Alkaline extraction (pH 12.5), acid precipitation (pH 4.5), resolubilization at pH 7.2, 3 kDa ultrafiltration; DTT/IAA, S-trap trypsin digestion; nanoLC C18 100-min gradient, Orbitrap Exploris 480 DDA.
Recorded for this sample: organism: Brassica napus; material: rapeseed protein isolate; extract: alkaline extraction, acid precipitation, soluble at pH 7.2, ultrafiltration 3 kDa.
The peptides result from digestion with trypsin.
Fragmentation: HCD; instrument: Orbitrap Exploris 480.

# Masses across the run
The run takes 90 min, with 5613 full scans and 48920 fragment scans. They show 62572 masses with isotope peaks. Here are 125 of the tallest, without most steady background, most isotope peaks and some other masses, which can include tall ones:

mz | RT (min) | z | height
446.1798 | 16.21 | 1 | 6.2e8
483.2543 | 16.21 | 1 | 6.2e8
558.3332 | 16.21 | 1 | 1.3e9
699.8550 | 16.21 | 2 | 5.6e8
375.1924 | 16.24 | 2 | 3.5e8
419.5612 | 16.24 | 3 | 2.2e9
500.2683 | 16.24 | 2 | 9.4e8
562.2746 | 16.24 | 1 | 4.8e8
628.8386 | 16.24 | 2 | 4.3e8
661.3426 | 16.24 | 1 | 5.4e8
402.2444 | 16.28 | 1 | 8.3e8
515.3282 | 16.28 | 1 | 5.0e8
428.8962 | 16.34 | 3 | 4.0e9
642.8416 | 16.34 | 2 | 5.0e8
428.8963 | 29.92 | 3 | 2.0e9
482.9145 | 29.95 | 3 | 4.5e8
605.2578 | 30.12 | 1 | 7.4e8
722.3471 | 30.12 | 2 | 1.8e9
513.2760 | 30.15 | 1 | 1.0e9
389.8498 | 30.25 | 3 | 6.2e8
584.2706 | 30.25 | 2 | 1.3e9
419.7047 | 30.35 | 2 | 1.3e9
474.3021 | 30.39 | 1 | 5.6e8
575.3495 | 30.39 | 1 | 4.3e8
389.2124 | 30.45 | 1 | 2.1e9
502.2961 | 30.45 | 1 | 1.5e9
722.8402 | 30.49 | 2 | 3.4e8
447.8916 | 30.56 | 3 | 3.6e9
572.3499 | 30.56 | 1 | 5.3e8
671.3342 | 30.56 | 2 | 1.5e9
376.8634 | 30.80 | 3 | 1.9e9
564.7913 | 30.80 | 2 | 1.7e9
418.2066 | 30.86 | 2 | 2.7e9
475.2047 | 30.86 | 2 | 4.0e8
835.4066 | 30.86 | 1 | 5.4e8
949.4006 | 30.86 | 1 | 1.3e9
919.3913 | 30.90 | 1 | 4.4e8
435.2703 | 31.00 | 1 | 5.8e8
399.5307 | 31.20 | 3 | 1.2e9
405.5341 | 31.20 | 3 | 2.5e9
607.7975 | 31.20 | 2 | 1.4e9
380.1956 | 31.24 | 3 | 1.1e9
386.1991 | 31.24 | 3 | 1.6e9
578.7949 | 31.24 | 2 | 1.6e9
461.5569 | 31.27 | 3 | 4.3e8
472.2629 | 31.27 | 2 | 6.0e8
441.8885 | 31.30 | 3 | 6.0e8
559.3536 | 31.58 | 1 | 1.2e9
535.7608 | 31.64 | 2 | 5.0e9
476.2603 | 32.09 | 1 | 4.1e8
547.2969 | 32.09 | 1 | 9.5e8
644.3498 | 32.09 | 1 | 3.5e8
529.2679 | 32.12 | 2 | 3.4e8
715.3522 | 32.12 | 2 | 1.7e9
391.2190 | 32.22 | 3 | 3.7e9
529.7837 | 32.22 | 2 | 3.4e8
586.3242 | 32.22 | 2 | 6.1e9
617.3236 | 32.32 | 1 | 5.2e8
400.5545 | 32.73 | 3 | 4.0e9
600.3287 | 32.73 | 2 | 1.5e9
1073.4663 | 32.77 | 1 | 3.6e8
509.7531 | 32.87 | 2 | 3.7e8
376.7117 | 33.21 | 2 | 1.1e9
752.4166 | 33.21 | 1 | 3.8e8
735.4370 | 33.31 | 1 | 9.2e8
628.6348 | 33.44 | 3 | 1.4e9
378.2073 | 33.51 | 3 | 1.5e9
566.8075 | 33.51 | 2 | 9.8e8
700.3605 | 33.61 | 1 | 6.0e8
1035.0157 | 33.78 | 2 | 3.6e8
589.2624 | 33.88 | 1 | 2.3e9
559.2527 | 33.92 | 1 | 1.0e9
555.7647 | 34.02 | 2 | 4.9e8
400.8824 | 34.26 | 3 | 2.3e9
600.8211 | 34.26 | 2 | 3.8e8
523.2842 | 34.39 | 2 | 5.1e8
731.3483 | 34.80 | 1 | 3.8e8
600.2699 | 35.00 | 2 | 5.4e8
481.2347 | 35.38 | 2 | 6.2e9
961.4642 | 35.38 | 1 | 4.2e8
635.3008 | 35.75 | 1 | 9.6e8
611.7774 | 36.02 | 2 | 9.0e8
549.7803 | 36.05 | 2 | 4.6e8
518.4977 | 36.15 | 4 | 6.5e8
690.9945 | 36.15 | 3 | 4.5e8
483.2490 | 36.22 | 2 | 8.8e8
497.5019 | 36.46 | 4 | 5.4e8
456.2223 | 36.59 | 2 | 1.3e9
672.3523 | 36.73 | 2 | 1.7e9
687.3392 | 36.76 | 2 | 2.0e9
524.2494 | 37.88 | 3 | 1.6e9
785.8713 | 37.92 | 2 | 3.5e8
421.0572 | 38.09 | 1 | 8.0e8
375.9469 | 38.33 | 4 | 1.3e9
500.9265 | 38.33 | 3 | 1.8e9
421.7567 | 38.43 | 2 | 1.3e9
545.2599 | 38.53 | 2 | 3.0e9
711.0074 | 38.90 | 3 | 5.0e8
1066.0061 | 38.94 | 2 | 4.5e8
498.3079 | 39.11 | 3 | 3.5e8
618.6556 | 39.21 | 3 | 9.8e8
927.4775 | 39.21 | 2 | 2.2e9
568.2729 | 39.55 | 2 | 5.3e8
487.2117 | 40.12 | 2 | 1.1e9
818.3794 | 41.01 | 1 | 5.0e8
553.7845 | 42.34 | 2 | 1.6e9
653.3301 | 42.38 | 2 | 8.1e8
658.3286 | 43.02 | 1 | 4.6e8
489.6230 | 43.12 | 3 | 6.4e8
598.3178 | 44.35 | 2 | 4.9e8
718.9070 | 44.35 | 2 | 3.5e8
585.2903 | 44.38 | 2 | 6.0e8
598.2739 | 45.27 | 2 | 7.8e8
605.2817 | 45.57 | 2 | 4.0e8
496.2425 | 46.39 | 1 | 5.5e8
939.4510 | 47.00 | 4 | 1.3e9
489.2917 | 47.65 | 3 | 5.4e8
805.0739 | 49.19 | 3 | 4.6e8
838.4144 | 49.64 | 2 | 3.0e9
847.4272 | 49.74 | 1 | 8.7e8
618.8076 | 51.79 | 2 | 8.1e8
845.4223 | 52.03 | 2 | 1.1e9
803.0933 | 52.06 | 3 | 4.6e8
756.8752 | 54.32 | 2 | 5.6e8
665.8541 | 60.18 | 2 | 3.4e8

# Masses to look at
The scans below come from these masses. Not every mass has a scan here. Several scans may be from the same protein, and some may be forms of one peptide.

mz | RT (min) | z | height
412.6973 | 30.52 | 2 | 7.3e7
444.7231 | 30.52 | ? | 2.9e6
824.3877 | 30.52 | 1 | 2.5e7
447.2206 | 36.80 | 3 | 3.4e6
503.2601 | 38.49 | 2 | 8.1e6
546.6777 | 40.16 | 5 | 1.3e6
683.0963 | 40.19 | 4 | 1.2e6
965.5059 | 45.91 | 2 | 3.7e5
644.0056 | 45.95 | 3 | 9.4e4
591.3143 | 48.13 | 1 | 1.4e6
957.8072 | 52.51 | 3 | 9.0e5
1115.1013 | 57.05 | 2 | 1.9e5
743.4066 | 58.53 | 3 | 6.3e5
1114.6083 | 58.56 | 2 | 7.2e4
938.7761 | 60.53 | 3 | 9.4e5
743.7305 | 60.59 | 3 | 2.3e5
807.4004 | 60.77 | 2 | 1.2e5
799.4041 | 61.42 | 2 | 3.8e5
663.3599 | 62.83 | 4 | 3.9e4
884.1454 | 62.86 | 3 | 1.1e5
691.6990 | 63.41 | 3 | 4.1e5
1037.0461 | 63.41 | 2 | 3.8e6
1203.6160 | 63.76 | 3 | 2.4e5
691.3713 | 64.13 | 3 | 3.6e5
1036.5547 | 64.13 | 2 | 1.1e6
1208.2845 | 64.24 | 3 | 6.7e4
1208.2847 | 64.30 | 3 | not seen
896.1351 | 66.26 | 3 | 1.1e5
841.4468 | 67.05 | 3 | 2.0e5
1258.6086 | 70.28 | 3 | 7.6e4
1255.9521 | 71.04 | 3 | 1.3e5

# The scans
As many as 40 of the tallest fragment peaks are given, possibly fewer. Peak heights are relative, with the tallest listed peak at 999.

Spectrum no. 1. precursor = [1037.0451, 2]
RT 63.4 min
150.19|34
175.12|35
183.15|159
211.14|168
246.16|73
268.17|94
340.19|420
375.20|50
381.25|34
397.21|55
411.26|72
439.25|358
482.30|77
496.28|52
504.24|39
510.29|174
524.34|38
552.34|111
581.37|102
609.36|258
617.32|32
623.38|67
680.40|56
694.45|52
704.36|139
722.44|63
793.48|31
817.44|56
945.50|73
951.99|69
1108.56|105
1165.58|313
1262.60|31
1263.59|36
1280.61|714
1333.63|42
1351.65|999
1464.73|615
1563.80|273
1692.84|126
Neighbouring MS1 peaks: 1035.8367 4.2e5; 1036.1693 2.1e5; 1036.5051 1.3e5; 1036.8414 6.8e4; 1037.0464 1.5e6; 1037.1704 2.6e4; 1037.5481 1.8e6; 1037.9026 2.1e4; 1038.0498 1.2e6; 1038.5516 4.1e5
Peptide: GLPLEVIAN(+0.98)GYQISLEEAR
Match confidence: 0.99
From: Cruciferin BnC2 (BnC2, P33524)
Annotation:
| m/z | ion |
|---|---|
| 175.12 | y1 +R |
| 246.16 | y2 +A |
| 375.20 | y3 +E |
| 504.24 | y4 +E |
| 617.32 | y5 +L |
| 704.36 | y6 +S |
| 817.44 | y7 +I |
| 945.50 | y8 +Q |
| 1108.56 | y9 +Y |
| 1165.58 | y10 +G |
| 1280.61 | y11 +N(+0.98) |
| 1351.65 | y12 +A |
| 1464.73 | y13 +I |
| 1563.80 | y14 +V |
| 1692.84 | y15 +E |
| 951.99 | y17++ +PL |
| 268.17 | b3 +GLP |
| 381.25 | b4 +L |
| 510.29 | b5 +E |
| 609.36 | b6 +V |
| 722.44 | b7 +I |
| 793.48 | b8 +A |
| 1262.60 | y11-H2O |
| 1263.59 | y11-NH3 |
| 1333.63 | y12-H2O |
| 482.30 | a5 |
| 581.37 | a6 |
| 694.45 | a7 |
| 183.15 | LP-CO internal |
| 211.14 | LP internal |
| 340.19 | PLE internal |
| 439.25 | PLEV internal |
| 552.34 | PLEVI internal |
| 623.38 | PLEVIA internal |

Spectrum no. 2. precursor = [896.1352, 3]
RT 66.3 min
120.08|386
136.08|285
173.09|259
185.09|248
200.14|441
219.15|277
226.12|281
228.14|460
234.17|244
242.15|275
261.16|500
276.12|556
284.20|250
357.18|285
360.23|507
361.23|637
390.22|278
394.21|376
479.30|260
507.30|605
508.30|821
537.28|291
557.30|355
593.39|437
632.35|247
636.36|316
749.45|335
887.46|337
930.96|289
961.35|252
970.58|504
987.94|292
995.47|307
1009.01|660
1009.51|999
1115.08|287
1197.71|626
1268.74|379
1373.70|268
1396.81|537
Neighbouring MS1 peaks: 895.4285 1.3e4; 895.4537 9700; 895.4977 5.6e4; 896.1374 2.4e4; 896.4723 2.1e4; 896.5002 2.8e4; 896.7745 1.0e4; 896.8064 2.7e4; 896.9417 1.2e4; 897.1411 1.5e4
Peptide: not identified

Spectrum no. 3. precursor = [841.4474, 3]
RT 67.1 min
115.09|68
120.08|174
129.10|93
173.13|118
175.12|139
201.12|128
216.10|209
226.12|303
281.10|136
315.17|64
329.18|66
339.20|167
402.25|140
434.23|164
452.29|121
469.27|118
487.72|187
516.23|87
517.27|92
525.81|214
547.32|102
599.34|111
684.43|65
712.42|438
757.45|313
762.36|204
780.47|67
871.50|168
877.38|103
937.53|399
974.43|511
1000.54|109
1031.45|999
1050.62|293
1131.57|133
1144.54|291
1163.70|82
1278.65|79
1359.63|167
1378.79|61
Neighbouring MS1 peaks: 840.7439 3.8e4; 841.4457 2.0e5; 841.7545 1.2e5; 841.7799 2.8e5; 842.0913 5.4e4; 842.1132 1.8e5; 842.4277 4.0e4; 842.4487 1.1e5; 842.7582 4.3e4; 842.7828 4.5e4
Peptide: KLEDILPQILSQLGPDNMDNLR
Match confidence: 0.99
From: Nascent polypeptide-associated complex subunit beta (HID58_065226, A0ABQ7ZC98)
Annotation:
| m/z | ion |
|---|---|
| 175.12 | y1 +R |
| 402.25 | y3 +NL |
| 517.27 | y4 +D |
| 762.36 | y6 +NM |
| 877.38 | y7 +D |
| 974.43 | y8 +P |
| 487.72 | y8++ |
| 1031.45 | y9 +G |
| 516.23 | y9++ |
| 1144.54 | y10 +L |
| 1359.63 | y12 +SQ |
| 599.34 | b5 |
| 712.42 | b6 +L |
| 937.53 | b8 +PQ |
| 469.27 | b8++ |
| 1050.62 | b9 +I |
| 525.81 | b9++ |
| 1163.70 | b10 +L |
| 1378.79 | b12 +SQ |
| 684.43 | a6 |
| 173.13 | LS-CO internal |
| 201.12 | LS internal |
| 216.10 | SQ internal |
| 226.12 | PQ internal |
| 329.18 | LSQ internal |
| 339.20 | LPQ internal |
| 452.29 | ILPQ internal |

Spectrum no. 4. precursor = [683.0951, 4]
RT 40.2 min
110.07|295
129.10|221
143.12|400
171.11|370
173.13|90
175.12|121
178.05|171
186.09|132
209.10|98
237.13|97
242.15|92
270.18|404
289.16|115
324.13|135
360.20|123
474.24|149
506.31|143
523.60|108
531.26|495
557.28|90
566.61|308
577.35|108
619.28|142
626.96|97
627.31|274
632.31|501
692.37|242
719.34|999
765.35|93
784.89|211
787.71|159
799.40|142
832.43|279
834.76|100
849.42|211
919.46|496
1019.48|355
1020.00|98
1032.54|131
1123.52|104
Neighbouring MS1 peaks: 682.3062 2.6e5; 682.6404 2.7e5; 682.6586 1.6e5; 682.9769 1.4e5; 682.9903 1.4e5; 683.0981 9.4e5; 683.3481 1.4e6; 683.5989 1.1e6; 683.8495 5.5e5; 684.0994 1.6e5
Peptide: AVVVHADPDDLGKGGHELSLSTGNAGGR
Match confidence: 0.99
From: superoxide dismutase (HID58_083764, A0ABQ7YE71)
Annotation:
| m/z | ion |
|---|---|
| 175.12 | y1 +R |
| 289.16 | y3 +GG |
| 360.20 | y4 +A |
| 474.24 | y5 +N |
| 531.26 | y6 +G |
| 632.31 | y7 +T |
| 719.34 | y8 +S |
| 832.43 | y9 +L |
| 919.46 | y10 +S |
| 1032.54 | y11 +L |
| 799.40 | y17++ |
| 787.71 | y24+++ |
| 171.11 | b2 +AV |
| 270.18 | b3 +V |
| 506.31 | b5 +VH |
| 577.35 | b6 +A |
| 692.37 | b7 +D |
| 1019.48 | b10 +PDD |
| 784.89 | b16++ |
| 523.60 | b16+++ |
| 849.42 | b17++ +E |
| 566.61 | b17+++ |
| 143.12 | a2 |
| 186.09 | NA internal |
| 209.10 | HA internal |
| 237.13 | VH internal |
| 324.13 | HAD internal |
| 110.07 | imm H |

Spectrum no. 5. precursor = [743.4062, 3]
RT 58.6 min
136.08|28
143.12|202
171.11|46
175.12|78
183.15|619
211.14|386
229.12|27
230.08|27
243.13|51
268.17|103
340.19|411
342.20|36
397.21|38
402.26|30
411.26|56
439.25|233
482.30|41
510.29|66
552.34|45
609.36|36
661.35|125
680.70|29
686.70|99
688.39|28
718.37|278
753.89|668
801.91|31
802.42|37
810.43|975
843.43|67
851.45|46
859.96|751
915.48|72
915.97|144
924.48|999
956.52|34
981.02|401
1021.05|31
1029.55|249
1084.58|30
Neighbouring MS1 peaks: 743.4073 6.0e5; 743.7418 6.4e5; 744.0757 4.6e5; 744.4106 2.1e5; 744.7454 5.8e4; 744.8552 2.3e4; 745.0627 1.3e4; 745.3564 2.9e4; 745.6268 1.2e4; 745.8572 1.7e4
Relative to scan 1, the neutral mass is about 155.12 Da heavier. Shared peaks include scan 1's b3, b5, b6 and y1. Moved by the same mass, divided by the ion's charge: scan 1's y17++ to 1029.55 (y18++ here).
Peptide: GLPLEVIANGYQISLEEARR
Match confidence: 0.99
From: Cruciferin BnC2 (BnC2, P33524)
Annotation:
| m/z | ion |
|---|---|
| 175.12 | y1 +R |
| 402.26 | y3 +AR |
| 661.35 | y11++ |
| 718.37 | y12++ +N |
| 753.89 | y13++ +A |
| 810.43 | y14++ +I |
| 859.96 | y15++ +V |
| 924.48 | y16++ +E |
| 981.02 | y17++ +L |
| 1029.55 | y18++ +P |
| 686.70 | y18+++ |
| 171.11 | b2 +GL |
| 268.17 | b3 +P |
| 510.29 | b5 +LE |
| 609.36 | b6 +V |
| 843.43 | y7-NH3 |
| 956.52 | y8-NH3 |
| 1084.58 | y9-NH3 |
| 801.91 | y14-NH3++ |
| 851.45 | y15-NH3++ |
| 915.48 | y16-H2O++ |
| 915.97 | y16-NH3++ |
| 1021.05 | y18-NH3++ |
| 143.12 | a2 |
| 482.30 | a5 |
| 183.15 | LP-CO internal |
| 211.14 | LP internal |
| 229.12 | EV internal |
| 243.13 | LE internal |
| 340.19 | PLE internal |
| 342.20 | LEV internal |
| 439.25 | PLEV internal |
| 552.34 | PLEVI internal |
| 136.08 | imm Y |
| 802.42 | y14-NH3++ isotope |

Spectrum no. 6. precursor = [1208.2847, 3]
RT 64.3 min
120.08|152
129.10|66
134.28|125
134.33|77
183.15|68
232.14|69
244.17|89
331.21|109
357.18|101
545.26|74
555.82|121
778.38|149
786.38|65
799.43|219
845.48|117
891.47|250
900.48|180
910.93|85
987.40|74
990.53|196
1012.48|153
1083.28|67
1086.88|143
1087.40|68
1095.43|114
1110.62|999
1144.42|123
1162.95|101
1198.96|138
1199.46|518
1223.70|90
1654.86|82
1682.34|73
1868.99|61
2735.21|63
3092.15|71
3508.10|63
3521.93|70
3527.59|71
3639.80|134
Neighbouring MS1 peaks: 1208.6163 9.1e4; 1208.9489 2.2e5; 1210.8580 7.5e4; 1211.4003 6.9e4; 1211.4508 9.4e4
Peptide: HAGDLGNIIVGDDGTATFTITDSQIPLTGPNSIVGR
Match confidence: 0.90
From: a variant or close relative of superoxide dismutase (HID58_083764, A0ABQ7YE71)
Annotation:
| m/z | ion |
|---|---|
| 232.14 | y2 +GR |
| 331.21 | y3 +V |
| 799.43 | y8 |
| 900.48 | y9 +T |
| 1110.62 | y11 +PL |
| 555.82 | y11++ |
| 1223.70 | y12 +I |
| 1654.86 | y16 |
| 1868.99 | y18 +TI |
| 778.38 | b8 |
| 891.47 | b9 +I |
| 990.53 | b10 +V |
| 357.18 | AGDL internal |
| 120.08 | imm F |

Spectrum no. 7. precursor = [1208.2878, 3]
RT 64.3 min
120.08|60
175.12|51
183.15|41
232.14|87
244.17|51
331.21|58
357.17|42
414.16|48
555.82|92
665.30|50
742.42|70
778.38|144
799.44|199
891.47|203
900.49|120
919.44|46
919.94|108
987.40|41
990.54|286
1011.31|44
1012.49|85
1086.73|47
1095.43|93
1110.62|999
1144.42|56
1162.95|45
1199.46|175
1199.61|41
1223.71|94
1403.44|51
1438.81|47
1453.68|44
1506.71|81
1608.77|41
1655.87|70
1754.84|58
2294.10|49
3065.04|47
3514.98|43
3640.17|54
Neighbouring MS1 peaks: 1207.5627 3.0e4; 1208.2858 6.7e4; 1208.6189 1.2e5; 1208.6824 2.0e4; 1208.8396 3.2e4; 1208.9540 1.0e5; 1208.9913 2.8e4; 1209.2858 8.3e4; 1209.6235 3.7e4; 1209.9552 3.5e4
Same precursor as scan 6 and at about the same time. The peaks in common include scan 6's b10, y2, y3, y8, y9, y11, y11++ and y12.
Peptide: HAGDLGNIIVGDDGTATFTITDSQIPLTGPNSIVGR
Match confidence: 0.90
From: a variant or close relative of superoxide dismutase (HID58_083764, A0ABQ7YE71)
Annotation:
| m/z | ion |
|---|---|
| 175.12 | y1 +R |
| 232.14 | y2 +G |
| 331.21 | y3 +V |
| 742.42 | y7 |
| 799.44 | y8 +G |
| 900.49 | y9 +T |
| 1110.62 | y11 +PL |
| 555.82 | y11++ |
| 1223.71 | y12 +I |
| 1438.81 | y14 +SQ |
| 665.30 | b7 |
| 778.38 | b8 +I |
| 891.47 | b9 +I |
| 990.54 | b10 +V |
| 1506.71 | b16 |
| 1754.84 | b18 +TF |
| 919.44 | b19-H2O++ |
| 919.94 | b19-NH3++ |
| 357.17 | AGDL internal |
| 120.08 | imm F |

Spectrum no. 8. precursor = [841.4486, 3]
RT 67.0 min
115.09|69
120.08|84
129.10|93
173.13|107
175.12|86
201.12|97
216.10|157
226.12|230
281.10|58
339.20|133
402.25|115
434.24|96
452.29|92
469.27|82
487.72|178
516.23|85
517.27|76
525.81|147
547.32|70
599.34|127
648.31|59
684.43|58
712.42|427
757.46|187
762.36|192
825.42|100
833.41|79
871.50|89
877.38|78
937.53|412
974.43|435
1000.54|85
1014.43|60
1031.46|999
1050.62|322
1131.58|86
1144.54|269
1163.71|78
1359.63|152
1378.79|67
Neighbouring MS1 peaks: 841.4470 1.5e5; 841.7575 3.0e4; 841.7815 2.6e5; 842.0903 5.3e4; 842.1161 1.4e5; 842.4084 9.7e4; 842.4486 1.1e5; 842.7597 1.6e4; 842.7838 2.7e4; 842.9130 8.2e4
Same precursor as scan 3 and at about the same time. Shared peaks include scan 3's y6, y7, y8, y8++, y9, y9++, y10 and y12.
Peptide: KLEDILPQILSQLGPDNMDNLR
Match confidence: 0.99
From: Nascent polypeptide-associated complex subunit beta (HID58_065226, A0ABQ7ZC98)
Annotation:
| m/z | ion |
|---|---|
| 175.12 | y1 +R |
| 402.25 | y3 +NL |
| 517.27 | y4 +D |
| 648.31 | y5 +M |
| 762.36 | y6 +N |
| 877.38 | y7 +D |
| 974.43 | y8 +P |
| 487.72 | y8++ |
| 1031.46 | y9 +G |
| 516.23 | y9++ |
| 1144.54 | y10 +L |
| 1359.63 | y12 +SQ |
| 599.34 | b5 |
| 712.42 | b6 +L |
| 937.53 | b8 +PQ |
| 469.27 | b8++ |
| 1050.62 | b9 +I |
| 525.81 | b9++ |
| 1163.71 | b10 +L |
| 1378.79 | b12 +SQ |
| 1014.43 | y9-NH3 |
| 684.43 | a6 |
| 173.13 | LS-CO internal |
| 201.12 | LS internal |
| 216.10 | SQ internal |
| 226.12 | PQ internal |
| 339.20 | LPQ internal |
| 452.29 | ILPQ internal |

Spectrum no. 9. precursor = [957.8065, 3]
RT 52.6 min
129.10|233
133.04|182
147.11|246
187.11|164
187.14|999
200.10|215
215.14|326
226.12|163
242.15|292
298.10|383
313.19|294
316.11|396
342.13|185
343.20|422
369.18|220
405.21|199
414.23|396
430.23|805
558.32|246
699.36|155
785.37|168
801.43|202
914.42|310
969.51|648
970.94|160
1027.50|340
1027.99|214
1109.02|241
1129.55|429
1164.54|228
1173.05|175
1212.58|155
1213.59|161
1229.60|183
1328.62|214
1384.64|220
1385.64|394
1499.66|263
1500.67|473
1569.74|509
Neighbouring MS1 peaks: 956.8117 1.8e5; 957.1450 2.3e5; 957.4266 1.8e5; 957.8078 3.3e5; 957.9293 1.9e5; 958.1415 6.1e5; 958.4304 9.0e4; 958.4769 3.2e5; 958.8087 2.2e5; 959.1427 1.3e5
Peptide: TLQALQYIQENPDEVC(+57.02)PAGWKPGEK
Match confidence: 0.99
From: thioredoxin-dependent peroxiredoxin (DARMORV10_A03P37230.1, A0A816W2G9)
Annotation:
| m/z | ion |
|---|---|
| 147.11 | y1 +K |
| 430.23 | y4 +PGE |
| 558.32 | y5 +K |
| 801.43 | y7 +GW |
| 969.51 | y9 +PA |
| 1129.55 | y10 +C(+57.02) |
| 1569.74 | y14 |
| 785.37 | y14++ |
| 970.94 | y17++ +QEN |
| 1109.02 | y19++ +YI |
| 1173.05 | y20++ +Q |
| 1229.60 | y21++ +L |
| 215.14 | b2 +TL |
| 343.20 | b3 +Q |
| 414.23 | b4 +A |
| 129.10 | y1-H2O |
| 1164.54 | y20-NH3++ |
| 1212.58 | b21-H2O++ |
| 187.14 | a2 |
| 200.10 | QA internal |
| 226.12 | PAG internal |
| 242.15 | LQ internal |
| 313.19 | LQA internal |
| 342.13 | PDE internal |
| 405.21 | LQY internal |
| 133.04 | imm C(cam) |
Likely also present: EADVDGDGQINYDEFVK (2+, m/z 957.42): b3 316.11, y7 914.42, y12 1384.64, y13 1499.66

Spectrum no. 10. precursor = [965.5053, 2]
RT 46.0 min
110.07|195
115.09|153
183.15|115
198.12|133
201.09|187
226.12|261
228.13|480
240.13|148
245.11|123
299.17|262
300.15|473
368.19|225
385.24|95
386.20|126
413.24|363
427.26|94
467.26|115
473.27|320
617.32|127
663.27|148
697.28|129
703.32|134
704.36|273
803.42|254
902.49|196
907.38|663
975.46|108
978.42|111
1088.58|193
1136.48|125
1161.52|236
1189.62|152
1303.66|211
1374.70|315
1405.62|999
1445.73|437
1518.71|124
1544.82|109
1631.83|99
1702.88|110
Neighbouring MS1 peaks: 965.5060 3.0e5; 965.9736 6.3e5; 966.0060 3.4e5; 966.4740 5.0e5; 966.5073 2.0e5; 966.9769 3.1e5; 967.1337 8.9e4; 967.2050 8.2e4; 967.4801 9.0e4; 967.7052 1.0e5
Peptide: VQASVAANTWVVSGSPQTK
Match confidence: 0.99
From: a variant or close relative of Nascent polypeptide-associated complex subunit beta (HID58_065226, A0ABQ7ZC98)
Annotation:
| m/z | ion |
|---|---|
| 473.27 | y4 |
| 617.32 | y6 +GS |
| 704.36 | y7 +S |
| 803.42 | y8 +V |
| 902.49 | y9 +V |
| 1088.58 | y10 +W |
| 1189.62 | y11 +T |
| 1303.66 | y12 +N |
| 1374.70 | y13 +A |
| 1445.73 | y14 +A |
| 1544.82 | y15 +V |
| 1631.83 | y16 +S |
| 1702.88 | y17 +A |
| 228.13 | b2 +VQ |
| 299.17 | b3 +A |
| 386.20 | b4 +S |
| 368.19 | b4-H2O |
| 467.26 | b5-H2O |
| 198.12 | PQ-CO internal |
| 226.12 | PQ internal |

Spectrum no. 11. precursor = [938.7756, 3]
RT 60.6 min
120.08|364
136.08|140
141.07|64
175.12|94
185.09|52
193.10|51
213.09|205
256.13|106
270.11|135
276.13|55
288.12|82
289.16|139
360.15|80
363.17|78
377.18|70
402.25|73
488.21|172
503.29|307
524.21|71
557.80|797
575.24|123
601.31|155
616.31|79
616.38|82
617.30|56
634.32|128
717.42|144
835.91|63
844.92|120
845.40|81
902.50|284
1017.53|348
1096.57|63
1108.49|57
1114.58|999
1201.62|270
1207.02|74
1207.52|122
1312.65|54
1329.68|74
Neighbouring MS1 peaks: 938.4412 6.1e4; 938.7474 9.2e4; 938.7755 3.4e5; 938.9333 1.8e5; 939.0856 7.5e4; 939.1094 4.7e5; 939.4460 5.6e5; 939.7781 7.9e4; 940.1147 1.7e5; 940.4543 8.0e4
Peptide: unidentified

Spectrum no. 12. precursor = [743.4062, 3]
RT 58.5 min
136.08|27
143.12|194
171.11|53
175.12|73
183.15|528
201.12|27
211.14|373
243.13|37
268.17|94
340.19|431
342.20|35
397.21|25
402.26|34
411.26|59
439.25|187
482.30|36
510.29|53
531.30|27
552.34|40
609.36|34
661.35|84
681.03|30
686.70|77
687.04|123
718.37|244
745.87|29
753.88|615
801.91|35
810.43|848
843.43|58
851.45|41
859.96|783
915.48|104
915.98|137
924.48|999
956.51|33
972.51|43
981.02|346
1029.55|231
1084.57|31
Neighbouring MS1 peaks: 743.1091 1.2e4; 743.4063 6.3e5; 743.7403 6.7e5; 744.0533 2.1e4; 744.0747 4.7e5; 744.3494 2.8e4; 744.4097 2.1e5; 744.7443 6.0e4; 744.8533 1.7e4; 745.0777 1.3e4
The same precursor as scan 5 and at about the same time. The peaks in common include that scan's y12++, y13++, y14++, y15++, y16++, y17++, y18++ and y18+++.
Peptide: GLPLEVIANGYQISLEEARR
Match confidence: 0.99
From: Cruciferin BnC2 (BnC2, P33524)
Annotation:
| m/z | ion |
|---|---|
| 175.12 | y1 +R |
| 402.26 | y3 +AR |
| 531.30 | y4 +E |
| 661.35 | y11++ |
| 718.37 | y12++ +N |
| 753.88 | y13++ +A |
| 810.43 | y14++ +I |
| 859.96 | y15++ +V |
| 924.48 | y16++ +E |
| 981.02 | y17++ +L |
| 1029.55 | y18++ +P |
| 686.70 | y18+++ |
| 171.11 | b2 +GL |
| 268.17 | b3 +P |
| 510.29 | b5 +LE |
| 609.36 | b6 +V |
| 843.43 | y7-NH3 |
| 956.51 | y8-NH3 |
| 1084.57 | y9-NH3 |
| 801.91 | y14-NH3++ |
| 851.45 | y15-NH3++ |
| 915.48 | y16-H2O++ |
| 915.98 | y16-NH3++ |
| 972.51 | y17-NH3++ |
| 143.12 | a2 |
| 482.30 | a5 |
| 183.15 | LP-CO internal |
| 201.12 | IS internal |
| 211.14 | LP internal |
| 243.13 | LE internal |
| 340.19 | PLE internal |
| 342.20 | LEV internal |
| 439.25 | PLEV internal |
| 552.34 | PLEVI internal |
| 136.08 | imm Y |
| 687.04 | y18+++ isotope |

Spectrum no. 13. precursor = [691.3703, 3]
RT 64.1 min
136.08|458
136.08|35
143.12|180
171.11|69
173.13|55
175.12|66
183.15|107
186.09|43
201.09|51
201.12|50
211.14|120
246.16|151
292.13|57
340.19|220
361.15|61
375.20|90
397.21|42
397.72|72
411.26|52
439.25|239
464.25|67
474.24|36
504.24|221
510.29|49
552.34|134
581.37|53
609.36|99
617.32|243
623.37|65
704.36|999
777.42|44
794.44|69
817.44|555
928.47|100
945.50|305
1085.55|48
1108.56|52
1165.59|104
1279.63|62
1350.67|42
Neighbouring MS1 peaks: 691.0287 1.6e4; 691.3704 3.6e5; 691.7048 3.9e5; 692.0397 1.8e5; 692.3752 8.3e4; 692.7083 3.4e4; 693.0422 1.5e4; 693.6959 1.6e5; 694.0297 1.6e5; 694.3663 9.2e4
Relative to scan 1, the neutral mass is about 0.99 Da lighter. Shared peaks include that scan's y3, y4, y5, y6, y7, y8, y9 and y10. Moved by the same mass: that scan's y11 to 1279.63, y12 to 1350.67.
Peptide: GLPLEVIANGYQISLEEAR
Match confidence: 0.99
From: Cruciferin BnC2 (BnC2, P33524)
Annotation:
| m/z | ion |
|---|---|
| 175.12 | y1 +R |
| 246.16 | y2 +A |
| 375.20 | y3 +E |
| 504.24 | y4 +E |
| 617.32 | y5 +L |
| 704.36 | y6 +S |
| 817.44 | y7 +I |
| 945.50 | y8 +Q |
| 1108.56 | y9 +Y |
| 1165.59 | y10 +G |
| 1279.63 | y11 +N |
| 1350.67 | y12 +A |
| 171.11 | b2 +GL |
| 510.29 | b5 +PLE |
| 609.36 | b6 +V |
| 928.47 | y8-NH3 |
| 464.25 | y8-H2O++ |
| 143.12 | a2 |
| 581.37 | a6 |
| 173.13 | IS-CO internal |
| 183.15 | LP-CO internal |
| 186.09 | AN internal |
| 201.09 | EA internal |
| 201.12 | IS internal |
| 211.14 | LP internal |
| 292.13 | YQ internal |
| 340.19 | PLE internal |
| 439.25 | PLEV internal |
| 552.34 | PLEVI internal |
| 623.37 | PLEVIA internal |
| 136.08 | imm Y |

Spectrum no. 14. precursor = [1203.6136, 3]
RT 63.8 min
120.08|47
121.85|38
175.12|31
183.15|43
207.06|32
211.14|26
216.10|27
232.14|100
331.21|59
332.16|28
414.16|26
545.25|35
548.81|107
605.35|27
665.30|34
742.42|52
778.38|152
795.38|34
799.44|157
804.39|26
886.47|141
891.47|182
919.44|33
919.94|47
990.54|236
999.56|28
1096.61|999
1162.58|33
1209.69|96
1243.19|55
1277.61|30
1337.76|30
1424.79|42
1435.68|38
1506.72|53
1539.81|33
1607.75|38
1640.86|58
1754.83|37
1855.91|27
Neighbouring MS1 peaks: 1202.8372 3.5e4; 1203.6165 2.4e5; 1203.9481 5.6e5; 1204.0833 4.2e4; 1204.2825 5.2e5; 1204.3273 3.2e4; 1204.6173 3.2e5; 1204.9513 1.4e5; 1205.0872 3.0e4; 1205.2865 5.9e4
Peptide: HAGDLGNIIVGDDGTATFTITDSQIPLSGPNSIVGR
Match confidence: 0.99
From: superoxide dismutase (HID58_083764, A0ABQ7YE71)
Annotation:
| m/z | ion |
|---|---|
| 175.12 | y1 +R |
| 232.14 | y2 +G |
| 331.21 | y3 +V |
| 742.42 | y7 |
| 799.44 | y8 +G |
| 886.47 | y9 +S |
| 999.56 | y10 +L |
| 1096.61 | y11 +P |
| 548.81 | y11++ |
| 1209.69 | y12 +I |
| 605.35 | y12++ |
| 1337.76 | y13 +Q |
| 1424.79 | y14 +S |
| 1539.81 | y15 +D |
| 1640.86 | y16 +T |
| 665.30 | b7 |
| 778.38 | b8 +I |
| 891.47 | b9 +I |
| 990.54 | b10 +V |
| 1162.58 | b12 +GD |
| 1277.61 | b13 +D |
| 1435.68 | b15 +GT |
| 1506.72 | b16 +A |
| 1607.75 | b17 +T |
| 804.39 | b17++ |
| 1754.83 | b18 +F |
| 795.38 | b17-H2O++ |
| 919.44 | b19-H2O++ |
| 919.94 | b19-NH3++ |
| 183.15 | IP-CO internal |
| 211.14 | IP internal |
| 216.10 | SQ internal |
| 120.08 | imm F |

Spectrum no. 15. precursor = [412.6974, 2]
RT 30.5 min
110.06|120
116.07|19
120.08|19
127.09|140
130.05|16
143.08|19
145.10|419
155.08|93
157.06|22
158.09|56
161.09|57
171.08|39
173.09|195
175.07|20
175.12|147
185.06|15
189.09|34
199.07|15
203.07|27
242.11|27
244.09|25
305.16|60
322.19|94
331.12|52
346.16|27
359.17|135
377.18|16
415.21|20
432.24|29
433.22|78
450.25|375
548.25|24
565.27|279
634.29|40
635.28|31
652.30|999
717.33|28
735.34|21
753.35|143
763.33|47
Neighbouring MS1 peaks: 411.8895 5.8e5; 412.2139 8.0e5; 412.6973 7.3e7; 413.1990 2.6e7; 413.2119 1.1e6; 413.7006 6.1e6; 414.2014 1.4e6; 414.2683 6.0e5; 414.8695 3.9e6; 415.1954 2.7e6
Peptide: ATSDQFR
Match confidence: 0.98
From: Cruciferin BnC2 (BnC2, P33524)
Annotation:
| m/z | ion |
|---|---|
| 175.12 | y1 +R |
| 322.19 | y2 +F |
| 450.25 | y3 +Q |
| 565.27 | y4 +D |
| 652.30 | y5 +S |
| 753.35 | y6 +T |
| 377.18 | y6++ |
| 173.09 | b2 +AT |
| 158.09 | y1-NH3 |
| 305.16 | y2-NH3 |
| 432.24 | y3-H2O |
| 433.22 | y3-NH3 |
| 548.25 | y4-NH3 |
| 634.29 | y5-H2O |
| 635.28 | y5-NH3 |
| 735.34 | y6-H2O |
| 155.08 | b2-H2O |
| 242.11 | b3-H2O |
| 145.10 | a2 |
| 161.09 | TS-CO internal |
| 171.08 | TS-H2O internal |
| 175.07 | SD-CO internal |
| 185.06 | SD-H2O internal |
| 189.09 | TS internal |
| 203.07 | SD internal |
| 244.09 | DQ internal |
| 331.12 | SDQ internal |
| 120.08 | imm F |

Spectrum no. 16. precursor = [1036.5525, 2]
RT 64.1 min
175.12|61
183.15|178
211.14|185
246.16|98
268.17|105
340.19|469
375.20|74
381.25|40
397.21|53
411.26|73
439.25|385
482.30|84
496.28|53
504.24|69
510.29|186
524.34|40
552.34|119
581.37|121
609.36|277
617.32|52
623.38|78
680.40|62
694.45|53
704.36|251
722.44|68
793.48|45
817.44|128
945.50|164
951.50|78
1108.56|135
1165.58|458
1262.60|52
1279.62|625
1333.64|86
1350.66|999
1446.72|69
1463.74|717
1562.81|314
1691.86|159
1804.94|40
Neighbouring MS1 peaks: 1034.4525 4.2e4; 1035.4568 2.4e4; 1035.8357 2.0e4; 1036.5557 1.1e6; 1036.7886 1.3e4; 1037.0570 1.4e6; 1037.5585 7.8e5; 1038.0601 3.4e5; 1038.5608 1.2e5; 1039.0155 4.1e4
Same neutral mass as scan 13, at another charge and at about the same time. The peaks in common include that scan's y5, y6, y7, y8, y9, y10, y11 and y12.
Peptide: GLPLEVIANGYQISLEEAR
Match confidence: 0.99
From: Cruciferin BnC2 (BnC2, P33524)
Annotation:
| m/z | ion |
|---|---|
| 175.12 | y1 +R |
| 246.16 | y2 +A |
| 375.20 | y3 +E |
| 504.24 | y4 +E |
| 617.32 | y5 +L |
| 704.36 | y6 +S |
| 817.44 | y7 +I |
| 945.50 | y8 +Q |
| 1108.56 | y9 +Y |
| 1165.58 | y10 +G |
| 1279.62 | y11 +N |
| 1350.66 | y12 +A |
| 1463.74 | y13 +I |
| 1562.81 | y14 +V |
| 1691.86 | y15 +E |
| 1804.94 | y16 +L |
| 951.50 | y17++ +P |
| 268.17 | b3 +GLP |
| 381.25 | b4 +L |
| 510.29 | b5 +E |
| 609.36 | b6 +V |
| 722.44 | b7 +I |
| 793.48 | b8 +A |
| 1262.60 | y11-NH3 |
| 1333.64 | y12-NH3 |
| 1446.72 | y13-NH3 |
| 482.30 | a5 |
| 581.37 | a6 |
| 694.45 | a7 |
| 183.15 | LP-CO internal |
| 211.14 | LP internal |
| 340.19 | PLE internal |
| 439.25 | PLEV internal |
| 552.34 | PLEVI internal |
| 623.38 | PLEVIA internal |

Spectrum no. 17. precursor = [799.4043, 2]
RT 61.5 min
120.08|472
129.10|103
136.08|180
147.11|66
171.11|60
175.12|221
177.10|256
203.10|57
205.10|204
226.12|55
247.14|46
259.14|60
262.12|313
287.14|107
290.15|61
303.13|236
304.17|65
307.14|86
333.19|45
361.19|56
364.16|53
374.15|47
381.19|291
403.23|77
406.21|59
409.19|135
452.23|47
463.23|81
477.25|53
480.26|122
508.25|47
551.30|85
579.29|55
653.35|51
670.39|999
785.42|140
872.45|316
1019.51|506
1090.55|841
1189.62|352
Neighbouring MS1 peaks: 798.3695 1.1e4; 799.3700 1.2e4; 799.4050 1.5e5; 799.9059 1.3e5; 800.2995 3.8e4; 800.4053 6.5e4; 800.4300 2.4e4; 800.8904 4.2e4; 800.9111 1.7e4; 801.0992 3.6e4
Peptide: GFGFVAFSDPAVIDR
Match confidence: 0.99
From: RRM domain-containing protein (HID58_009726, A0ABQ8DTE5)
Annotation:
| m/z | ion |
|---|---|
| 175.12 | y1 +R |
| 290.15 | y2 +D |
| 403.23 | y3 +I |
| 670.39 | y6 +PAV |
| 785.42 | y7 +D |
| 872.45 | y8 +S |
| 1019.51 | y9 +F |
| 1090.55 | y10 +A |
| 1189.62 | y11 +V |
| 205.10 | b2 +GF |
| 262.12 | b3 +G |
| 409.19 | b4 +F |
| 508.25 | b5 +V |
| 579.29 | b6 +A |
| 177.10 | a2 |
| 381.19 | a4 |
| 480.26 | a5 |
| 551.30 | a6 |
| 171.11 | VA internal |
| 247.14 | FV internal |
| 304.17 | GFV internal |
| 120.08 | imm F |

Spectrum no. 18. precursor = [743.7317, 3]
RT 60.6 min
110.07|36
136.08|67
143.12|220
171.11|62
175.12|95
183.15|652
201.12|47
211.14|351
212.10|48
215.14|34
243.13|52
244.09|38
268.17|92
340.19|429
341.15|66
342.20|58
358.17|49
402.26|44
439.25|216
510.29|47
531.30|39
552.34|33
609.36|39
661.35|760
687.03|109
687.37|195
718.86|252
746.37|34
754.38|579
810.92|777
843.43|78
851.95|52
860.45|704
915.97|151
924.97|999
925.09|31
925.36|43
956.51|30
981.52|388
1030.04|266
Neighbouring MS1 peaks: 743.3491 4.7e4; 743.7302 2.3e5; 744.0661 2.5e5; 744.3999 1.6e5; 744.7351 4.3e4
Relative to scan 5, the neutral mass is about 0.98 Da heavier. The peaks in common include that scan's b2, b3, b5, b6, y1, y3 and y11++. Shifted by that mass, divided by the ion's charge: that scan's y12++ to 718.86, y13++ to 754.38, y14++ to 810.92, y16++ to 924.97, y17++ to 981.52.
Peptide: GLPLEVIAN(+0.98)GYQISLEEARR
Match confidence: 0.99
From: Cruciferin BnC2 (BnC2, P33524)
Annotation:
| m/z | ion |
|---|---|
| 175.12 | y1 +R |
| 402.26 | y3 +AR |
| 531.30 | y4 +E |
| 860.45 | y7 +SLE |
| 661.35 | y11++ |
| 718.86 | y12++ +N(+0.98) |
| 754.38 | y13++ +A |
| 810.92 | y14++ +I |
| 924.97 | y16++ +EV |
| 981.52 | y17++ +L |
| 1030.04 | y18++ +P |
| 687.03 | y18+++ |
| 171.11 | b2 +GL |
| 268.17 | b3 +P |
| 510.29 | b5 +LE |
| 609.36 | b6 +V |
| 843.43 | y7-NH3 |
| 956.51 | y8-NH3 |
| 851.95 | y15-NH3++ |
| 915.97 | y16-H2O++ |
| 143.12 | a2 |
| 183.15 | LP-CO internal |
| 201.12 | IS internal |
| 211.14 | LP internal |
| 215.14 | LE-CO internal |
| 243.13 | LE internal |
| 244.09 | AN(+0.98)G internal |
| 340.19 | PLE internal |
| 342.20 | LEV internal |
| 439.25 | PLEV internal |
| 552.34 | PLEVI internal |
| 136.08 | imm Y |
| 687.37 | y18+++ isotope |

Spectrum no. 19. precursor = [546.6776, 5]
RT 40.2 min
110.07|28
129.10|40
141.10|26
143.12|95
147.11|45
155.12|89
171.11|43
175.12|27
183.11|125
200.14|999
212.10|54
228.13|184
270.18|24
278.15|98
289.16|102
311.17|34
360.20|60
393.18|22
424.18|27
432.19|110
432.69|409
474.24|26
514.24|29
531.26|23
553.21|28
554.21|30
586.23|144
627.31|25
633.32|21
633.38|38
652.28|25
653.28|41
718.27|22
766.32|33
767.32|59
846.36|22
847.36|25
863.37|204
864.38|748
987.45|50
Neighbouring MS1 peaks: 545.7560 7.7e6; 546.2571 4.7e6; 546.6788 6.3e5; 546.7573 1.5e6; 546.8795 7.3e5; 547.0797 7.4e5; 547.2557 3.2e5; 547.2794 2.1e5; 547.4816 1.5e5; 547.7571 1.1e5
Same neutral mass as scan 4, in a different charge state and at about the same time. Shared peaks include that scan's b2, b3, y1, y3, y4, y5 and y6.
Peptide: AVVVHADPDDLGKGGHELSLSTGNAGGR
Match confidence: 0.90
From: superoxide dismutase (HID58_083764, A0ABQ7YE71)
Annotation:
| m/z | ion |
|---|---|
| 175.12 | y1 +R |
| 289.16 | y3 +GG |
| 360.20 | y4 +A |
| 474.24 | y5 +N |
| 531.26 | y6 +G |
| 171.11 | b2 +AV |
| 270.18 | b3 +V |
| 633.32 | b19+++ |
| 514.24 | y6-NH3 |
| 143.12 | a2 |
| 110.07 | imm H |

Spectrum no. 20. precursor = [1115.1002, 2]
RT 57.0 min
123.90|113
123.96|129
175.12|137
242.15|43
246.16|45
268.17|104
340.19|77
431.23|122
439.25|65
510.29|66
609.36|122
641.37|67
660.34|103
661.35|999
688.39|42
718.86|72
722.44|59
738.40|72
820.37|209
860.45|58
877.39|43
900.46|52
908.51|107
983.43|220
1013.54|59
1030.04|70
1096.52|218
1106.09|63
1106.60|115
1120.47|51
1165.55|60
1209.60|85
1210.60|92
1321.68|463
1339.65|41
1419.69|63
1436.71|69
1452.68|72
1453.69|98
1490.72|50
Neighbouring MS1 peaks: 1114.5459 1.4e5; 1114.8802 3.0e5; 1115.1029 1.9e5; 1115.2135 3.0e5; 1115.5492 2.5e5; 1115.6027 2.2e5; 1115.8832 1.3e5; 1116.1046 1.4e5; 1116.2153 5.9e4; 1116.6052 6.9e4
Same neutral mass as scan 18, in a different charge state, but 4 min earlier. The peaks in common include scan 18's b3, b5, b6, y1, y7, y11++, y12++ and y18++.
Peptide: GLPLEVIAN(+0.98)GYQISLEEARR
Match confidence: 0.99
From: Cruciferin BnC2 (BnC2, P33524)
Annotation:
| m/z | ion |
|---|---|
| 175.12 | y1 +R |
| 660.34 | y5 |
| 860.45 | y7 +SL |
| 1321.68 | y11 |
| 661.35 | y11++ |
| 1436.71 | y12 +N(+0.98) |
| 718.86 | y12++ |
| 1030.04 | y18++ |
| 268.17 | b3 +GLP |
| 510.29 | b5 +LE |
| 609.36 | b6 +V |
| 722.44 | b7 +I |
| 908.51 | b9 +AN(+0.98) |
| 1419.69 | y12-NH3 |
| 1490.72 | y13-NH3 |
| 1106.09 | p-H2O++ |
| 242.15 | QI internal |
| 340.19 | PLE internal |
| 439.25 | PLEV internal |
| 1106.60 | p-H2O++ isotope |

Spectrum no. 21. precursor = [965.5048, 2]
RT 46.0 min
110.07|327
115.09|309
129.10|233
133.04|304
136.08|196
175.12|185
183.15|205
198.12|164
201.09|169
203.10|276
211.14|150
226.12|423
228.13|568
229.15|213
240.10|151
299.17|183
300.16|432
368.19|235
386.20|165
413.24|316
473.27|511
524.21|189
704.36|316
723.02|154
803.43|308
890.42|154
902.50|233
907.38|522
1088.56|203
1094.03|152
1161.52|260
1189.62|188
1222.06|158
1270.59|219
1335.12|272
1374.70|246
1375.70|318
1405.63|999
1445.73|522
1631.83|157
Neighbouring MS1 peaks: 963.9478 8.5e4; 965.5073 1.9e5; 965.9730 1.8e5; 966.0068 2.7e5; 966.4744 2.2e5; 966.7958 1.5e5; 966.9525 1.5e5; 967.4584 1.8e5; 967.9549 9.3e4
The same precursor as scan 10 and at about the same time. Shared peaks include that scan's y7, y8, y9, y10, y11, y13, y14 and y16.
Peptide: VQASVAANTWVVSGSPQTK
Match confidence: 0.99
From: a variant or close relative of Nascent polypeptide-associated complex subunit beta (HID58_065226, A0ABQ7ZC98)
Annotation:
| m/z | ion |
|---|---|
| 473.27 | y4 |
| 704.36 | y7 +SGS |
| 803.43 | y8 +V |
| 902.50 | y9 +V |
| 1088.56 | y10 +W |
| 1189.62 | y11 +T |
| 1374.70 | y13 +AN |
| 1445.73 | y14 +A |
| 1631.83 | y16 +SV |
| 228.13 | b2 +VQ |
| 299.17 | b3 +A |
| 386.20 | b4 +S |
| 129.10 | y1-H2O |
| 368.19 | b4-H2O |
| 1375.70 | y13 isotope |

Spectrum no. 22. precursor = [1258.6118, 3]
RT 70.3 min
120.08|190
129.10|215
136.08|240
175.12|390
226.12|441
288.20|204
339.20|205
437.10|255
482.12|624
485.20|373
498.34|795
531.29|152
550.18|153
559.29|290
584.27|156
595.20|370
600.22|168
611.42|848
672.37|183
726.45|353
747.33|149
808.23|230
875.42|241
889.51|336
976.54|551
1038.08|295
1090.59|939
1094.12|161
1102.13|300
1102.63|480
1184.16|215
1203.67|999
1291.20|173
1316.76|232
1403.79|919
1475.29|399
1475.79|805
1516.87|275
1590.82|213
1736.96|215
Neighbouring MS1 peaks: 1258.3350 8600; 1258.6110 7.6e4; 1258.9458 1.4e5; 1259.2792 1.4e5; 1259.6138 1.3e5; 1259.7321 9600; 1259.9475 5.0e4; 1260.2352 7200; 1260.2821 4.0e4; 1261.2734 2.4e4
Peptide: C(+47.98)TDNLDDPSNADVYKPQLGYISILNSYDLPILR
Match confidence: 0.85
From: Cruciferin BnC2 (BnC2, P33524)
Annotation:
| m/z | ion |
|---|---|
| 175.12 | y1 +R |
| 288.20 | y2 +L |
| 498.34 | y4 +PI |
| 611.42 | y5 +L |
| 726.45 | y6 +D |
| 889.51 | y7 +Y |
| 976.54 | y8 +S |
| 1090.59 | y9 +N |
| 1203.67 | y10 +L |
| 1316.76 | y11 +I |
| 1403.79 | y12 +S |
| 1516.87 | y13 +I |
| 1736.96 | y15 +GY |
| 1038.08 | y18++ +PQL |
| 1102.13 | y19++ +K |
| 1475.29 | y26++ |
| 482.12 | b4 |
| 595.20 | b5 +L |
| 808.23 | b7-NH3 |
| 226.12 | PQ internal |
| 339.20 | PQL internal |
| 485.20 | PSNAD internal |
| 559.29 | PQLGY internal |
| 584.27 | PSNADV internal |
| 672.37 | PQLGYI internal |
| 136.08 | imm Y |
| 1102.63 | y19++ isotope |
| 1475.79 | y26++ isotope |

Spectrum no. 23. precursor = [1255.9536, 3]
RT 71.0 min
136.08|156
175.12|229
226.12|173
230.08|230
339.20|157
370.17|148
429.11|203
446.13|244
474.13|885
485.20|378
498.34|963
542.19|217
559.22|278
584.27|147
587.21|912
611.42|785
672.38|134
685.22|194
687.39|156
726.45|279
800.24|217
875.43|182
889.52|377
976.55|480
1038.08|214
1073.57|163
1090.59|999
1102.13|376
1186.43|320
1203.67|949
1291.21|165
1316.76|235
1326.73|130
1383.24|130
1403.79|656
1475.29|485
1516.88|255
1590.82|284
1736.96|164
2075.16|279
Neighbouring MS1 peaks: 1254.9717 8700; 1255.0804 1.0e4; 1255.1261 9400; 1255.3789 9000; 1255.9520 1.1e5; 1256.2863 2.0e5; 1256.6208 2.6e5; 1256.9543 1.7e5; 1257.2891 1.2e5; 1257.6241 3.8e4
Compared with scan 22, this peptide measures about 7.97 Da lighter. Shared peaks include scan 22's y10, y11, y12, y13, y15, y18++, y19++ and y26++. Shifted by that mass: that scan's b5 to 587.21.
Peptide: C(+39.99)TDNLDDPSNADVYKPQLGYISILNSYDLPILR
Match confidence: 0.70
From: Cruciferin BnC2 (BnC2, P33524), if the peptide is right
Annotation:
| m/z | ion |
|---|---|
| 175.12 | y1 +R |
| 498.34 | y4 +PIL |
| 611.42 | y5 +L |
| 726.45 | y6 +D |
| 889.52 | y7 +Y |
| 976.55 | y8 +S |
| 1090.59 | y9 +N |
| 1203.67 | y10 +L |
| 1316.76 | y11 +I |
| 1403.79 | y12 +S |
| 1516.88 | y13 +I |
| 1736.96 | y15 +GY |
| 2075.16 | y18 +PQL |
| 1038.08 | y18++ |
| 1102.13 | y19++ +K |
| 1383.24 | y24++ |
| 1475.29 | y26++ +PS |
| 474.13 | b4 |
| 587.21 | b5 +L |
| 1186.43 | b11 |
| 1073.57 | y9-NH3 |
| 685.22 | b6-NH3 |
| 800.24 | b7-NH3 |
| 446.13 | a4 |
| 559.22 | a5 |
| 226.12 | PQ internal |
| 230.08 | DN internal |
| 339.20 | PQL internal |
| 370.17 | PSNA internal |
| 485.20 | PSNAD internal |
| 584.27 | PSNADV internal |
| 672.38 | PQLGYI internal |
| 136.08 | imm Y |

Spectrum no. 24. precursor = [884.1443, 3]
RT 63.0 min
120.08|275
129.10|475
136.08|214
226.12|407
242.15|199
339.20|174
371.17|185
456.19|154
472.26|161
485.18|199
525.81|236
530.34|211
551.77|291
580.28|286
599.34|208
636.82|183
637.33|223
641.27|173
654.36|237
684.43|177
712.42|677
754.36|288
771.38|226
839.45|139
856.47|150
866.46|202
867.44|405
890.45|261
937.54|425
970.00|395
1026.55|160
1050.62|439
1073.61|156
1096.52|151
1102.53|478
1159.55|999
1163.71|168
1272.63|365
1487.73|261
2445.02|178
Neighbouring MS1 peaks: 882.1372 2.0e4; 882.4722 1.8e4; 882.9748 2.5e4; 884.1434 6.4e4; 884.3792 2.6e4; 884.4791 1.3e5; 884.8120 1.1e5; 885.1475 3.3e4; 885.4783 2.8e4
Against scan 8, the neutral mass is about 128.09 Da heavier. Shared peaks include scan 8's b5, b6, b8, b9, b9++ and b10. Moved by the same mass, divided by the ion's charge: that scan's y3 to 530.34 (y4 here), y6 to 890.45 (y7 here), y8 to 1102.53 (y9 here), y8++ to 551.77 (y9++ here), y9 to 1159.55 (y10 here).
Peptide: KLEDILPQILSQLGPDNMDNLRK
Match confidence: 0.90
From: Nascent polypeptide-associated complex subunit beta (HID58_065226, A0ABQ7ZC98)
Annotation:
| m/z | ion |
|---|---|
| 530.34 | y4 |
| 890.45 | y7 +NMD |
| 1102.53 | y9 +PD |
| 551.77 | y9++ |
| 1159.55 | y10 +G |
| 580.28 | y10++ |
| 1272.63 | y11 +L |
| 636.82 | y11++ |
| 1487.73 | y13 +SQ |
| 970.00 | y17++ |
| 1026.55 | y18++ +L |
| 599.34 | b5 |
| 712.42 | b6 +L |
| 937.54 | b8 +PQ |
| 1050.62 | b9 +I |
| 525.81 | b9++ |
| 1163.71 | b10 +L |
| 129.10 | y1-H2O |
| 684.43 | a6 |
| 226.12 | PQ internal |
| 242.15 | QI internal |
| 339.20 | LPQ internal |

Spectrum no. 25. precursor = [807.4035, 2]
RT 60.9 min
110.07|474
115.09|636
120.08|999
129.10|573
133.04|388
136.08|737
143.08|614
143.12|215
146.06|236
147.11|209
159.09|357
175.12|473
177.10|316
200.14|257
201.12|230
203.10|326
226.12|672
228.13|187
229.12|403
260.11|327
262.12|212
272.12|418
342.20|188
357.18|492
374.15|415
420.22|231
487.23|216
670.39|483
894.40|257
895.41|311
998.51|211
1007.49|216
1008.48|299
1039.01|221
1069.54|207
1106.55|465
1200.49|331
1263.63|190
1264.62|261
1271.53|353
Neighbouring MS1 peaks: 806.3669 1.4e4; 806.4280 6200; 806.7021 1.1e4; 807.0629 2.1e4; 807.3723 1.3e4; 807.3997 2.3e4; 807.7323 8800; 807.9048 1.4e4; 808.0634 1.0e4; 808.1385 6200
Peptide: GFGFVSFSDPAVIDR
Match confidence: 0.90
From: a variant or close relative of RRM domain-containing protein (HID58_009726, A0ABQ8DTE5)
Annotation:
| m/z | ion |
|---|---|
| 175.12 | y1 +R |
| 670.39 | y6 |
| 1106.55 | y10 |
| 262.12 | b3 +GFG |
| 177.10 | a2 |
| 120.08 | imm F |

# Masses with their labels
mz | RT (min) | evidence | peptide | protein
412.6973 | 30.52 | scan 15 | ATSDQFR | BnC2
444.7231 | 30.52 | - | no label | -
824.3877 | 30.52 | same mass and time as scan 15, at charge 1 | ATSDQFR | BnC2
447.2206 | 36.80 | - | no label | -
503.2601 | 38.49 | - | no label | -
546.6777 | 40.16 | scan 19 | AVVVHADPDDLGKGGHELSLSTGNAGGR | superoxide dismutase (A0ABQ7YE71)
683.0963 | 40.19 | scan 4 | AVVVHADPDDLGKGGHELSLSTGNAGGR | superoxide dismutase (A0ABQ7YE71)
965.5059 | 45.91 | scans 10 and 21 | VQASVAANTWVVSGSPQTK | a variant or close relative of Nascent polypeptide-associated complex subunit beta (A0ABQ7ZC98)
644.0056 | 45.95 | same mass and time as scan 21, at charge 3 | VQASVAANTWVVSGSPQTK | a variant or close relative of Nascent polypeptide-associated complex subunit beta (A0ABQ7ZC98)
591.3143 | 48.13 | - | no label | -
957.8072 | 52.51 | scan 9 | TLQALQYIQENPDEVC(+57.02)PAGWKPGEK | thioredoxin-dependent peroxiredoxin (A0A816W2G9)
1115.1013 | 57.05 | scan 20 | GLPLEVIAN(+0.98)GYQISLEEARR | BnC2
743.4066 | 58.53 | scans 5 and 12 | GLPLEVIANGYQISLEEARR | BnC2
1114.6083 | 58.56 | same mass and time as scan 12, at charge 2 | GLPLEVIANGYQISLEEARR | BnC2
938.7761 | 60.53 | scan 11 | no label | -
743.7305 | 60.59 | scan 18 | GLPLEVIAN(+0.98)GYQISLEEARR | BnC2
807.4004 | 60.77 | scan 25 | GFGFVSFSDPAVIDR | a variant or close relative of RRM domain-containing protein (A0ABQ8DTE5)
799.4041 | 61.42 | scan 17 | GFGFVAFSDPAVIDR | RRM domain-containing protein (A0ABQ8DTE5)
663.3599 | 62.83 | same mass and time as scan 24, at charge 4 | KLEDILPQILSQLGPDNMDNLRK | Nascent polypeptide-associated complex subunit beta (A0ABQ7ZC98)
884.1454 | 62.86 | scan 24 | KLEDILPQILSQLGPDNMDNLRK | Nascent polypeptide-associated complex subunit beta (A0ABQ7ZC98)
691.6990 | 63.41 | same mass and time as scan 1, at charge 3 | GLPLEVIAN(+0.98)GYQISLEEAR | BnC2
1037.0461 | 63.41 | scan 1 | GLPLEVIAN(+0.98)GYQISLEEAR | BnC2
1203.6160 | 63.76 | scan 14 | HAGDLGNIIVGDDGTATFTITDSQIPLSGPNSIVGR | superoxide dismutase (A0ABQ7YE71)
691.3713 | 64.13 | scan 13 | GLPLEVIANGYQISLEEAR | BnC2
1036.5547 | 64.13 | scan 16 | GLPLEVIANGYQISLEEAR | BnC2
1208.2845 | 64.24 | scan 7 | HAGDLGNIIVGDDGTATFTITDSQIPLTGPNSIVGR | a variant or close relative of superoxide dismutase (A0ABQ7YE71)
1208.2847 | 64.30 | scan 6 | HAGDLGNIIVGDDGTATFTITDSQIPLTGPNSIVGR | a variant or close relative of superoxide dismutase (A0ABQ7YE71)
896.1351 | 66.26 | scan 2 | no label | -
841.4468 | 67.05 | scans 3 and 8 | KLEDILPQILSQLGPDNMDNLR | Nascent polypeptide-associated complex subunit beta (A0ABQ7ZC98)
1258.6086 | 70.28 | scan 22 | C(+47.98)TDNLDDPSNADVYKPQLGYISILNSYDLPILR | BnC2
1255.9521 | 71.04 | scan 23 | C(+39.99)TDNLDDPSNADVYKPQLGYISILNSYDLPILR (uncertain) | BnC2, if the peptide is right

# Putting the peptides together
- Scans 1, 5, 12, 13, 15, 16, 18, 20 and 22: 4 peptides of Cruciferin BnC2 (BnC2, P33524). These scans cover residues 317-349, 420-426 and 450-469 of its 496 residues. Scan 23 may belong here too.
- Scans 3, 8, 10, 21 and 24: 3 peptides of Nascent polypeptide-associated complex subunit beta (HID58_065226, A0ABQ7ZC98) or of its close relatives.
- Scans 4, 6, 7, 14 and 19: 3 peptides of superoxide dismutase (HID58_083764, A0ABQ7YE71) or of its close relatives.
- Scans 17 and 25: 2 peptides of RRM domain-containing protein (HID58_009726, A0ABQ8DTE5) or of its close relatives.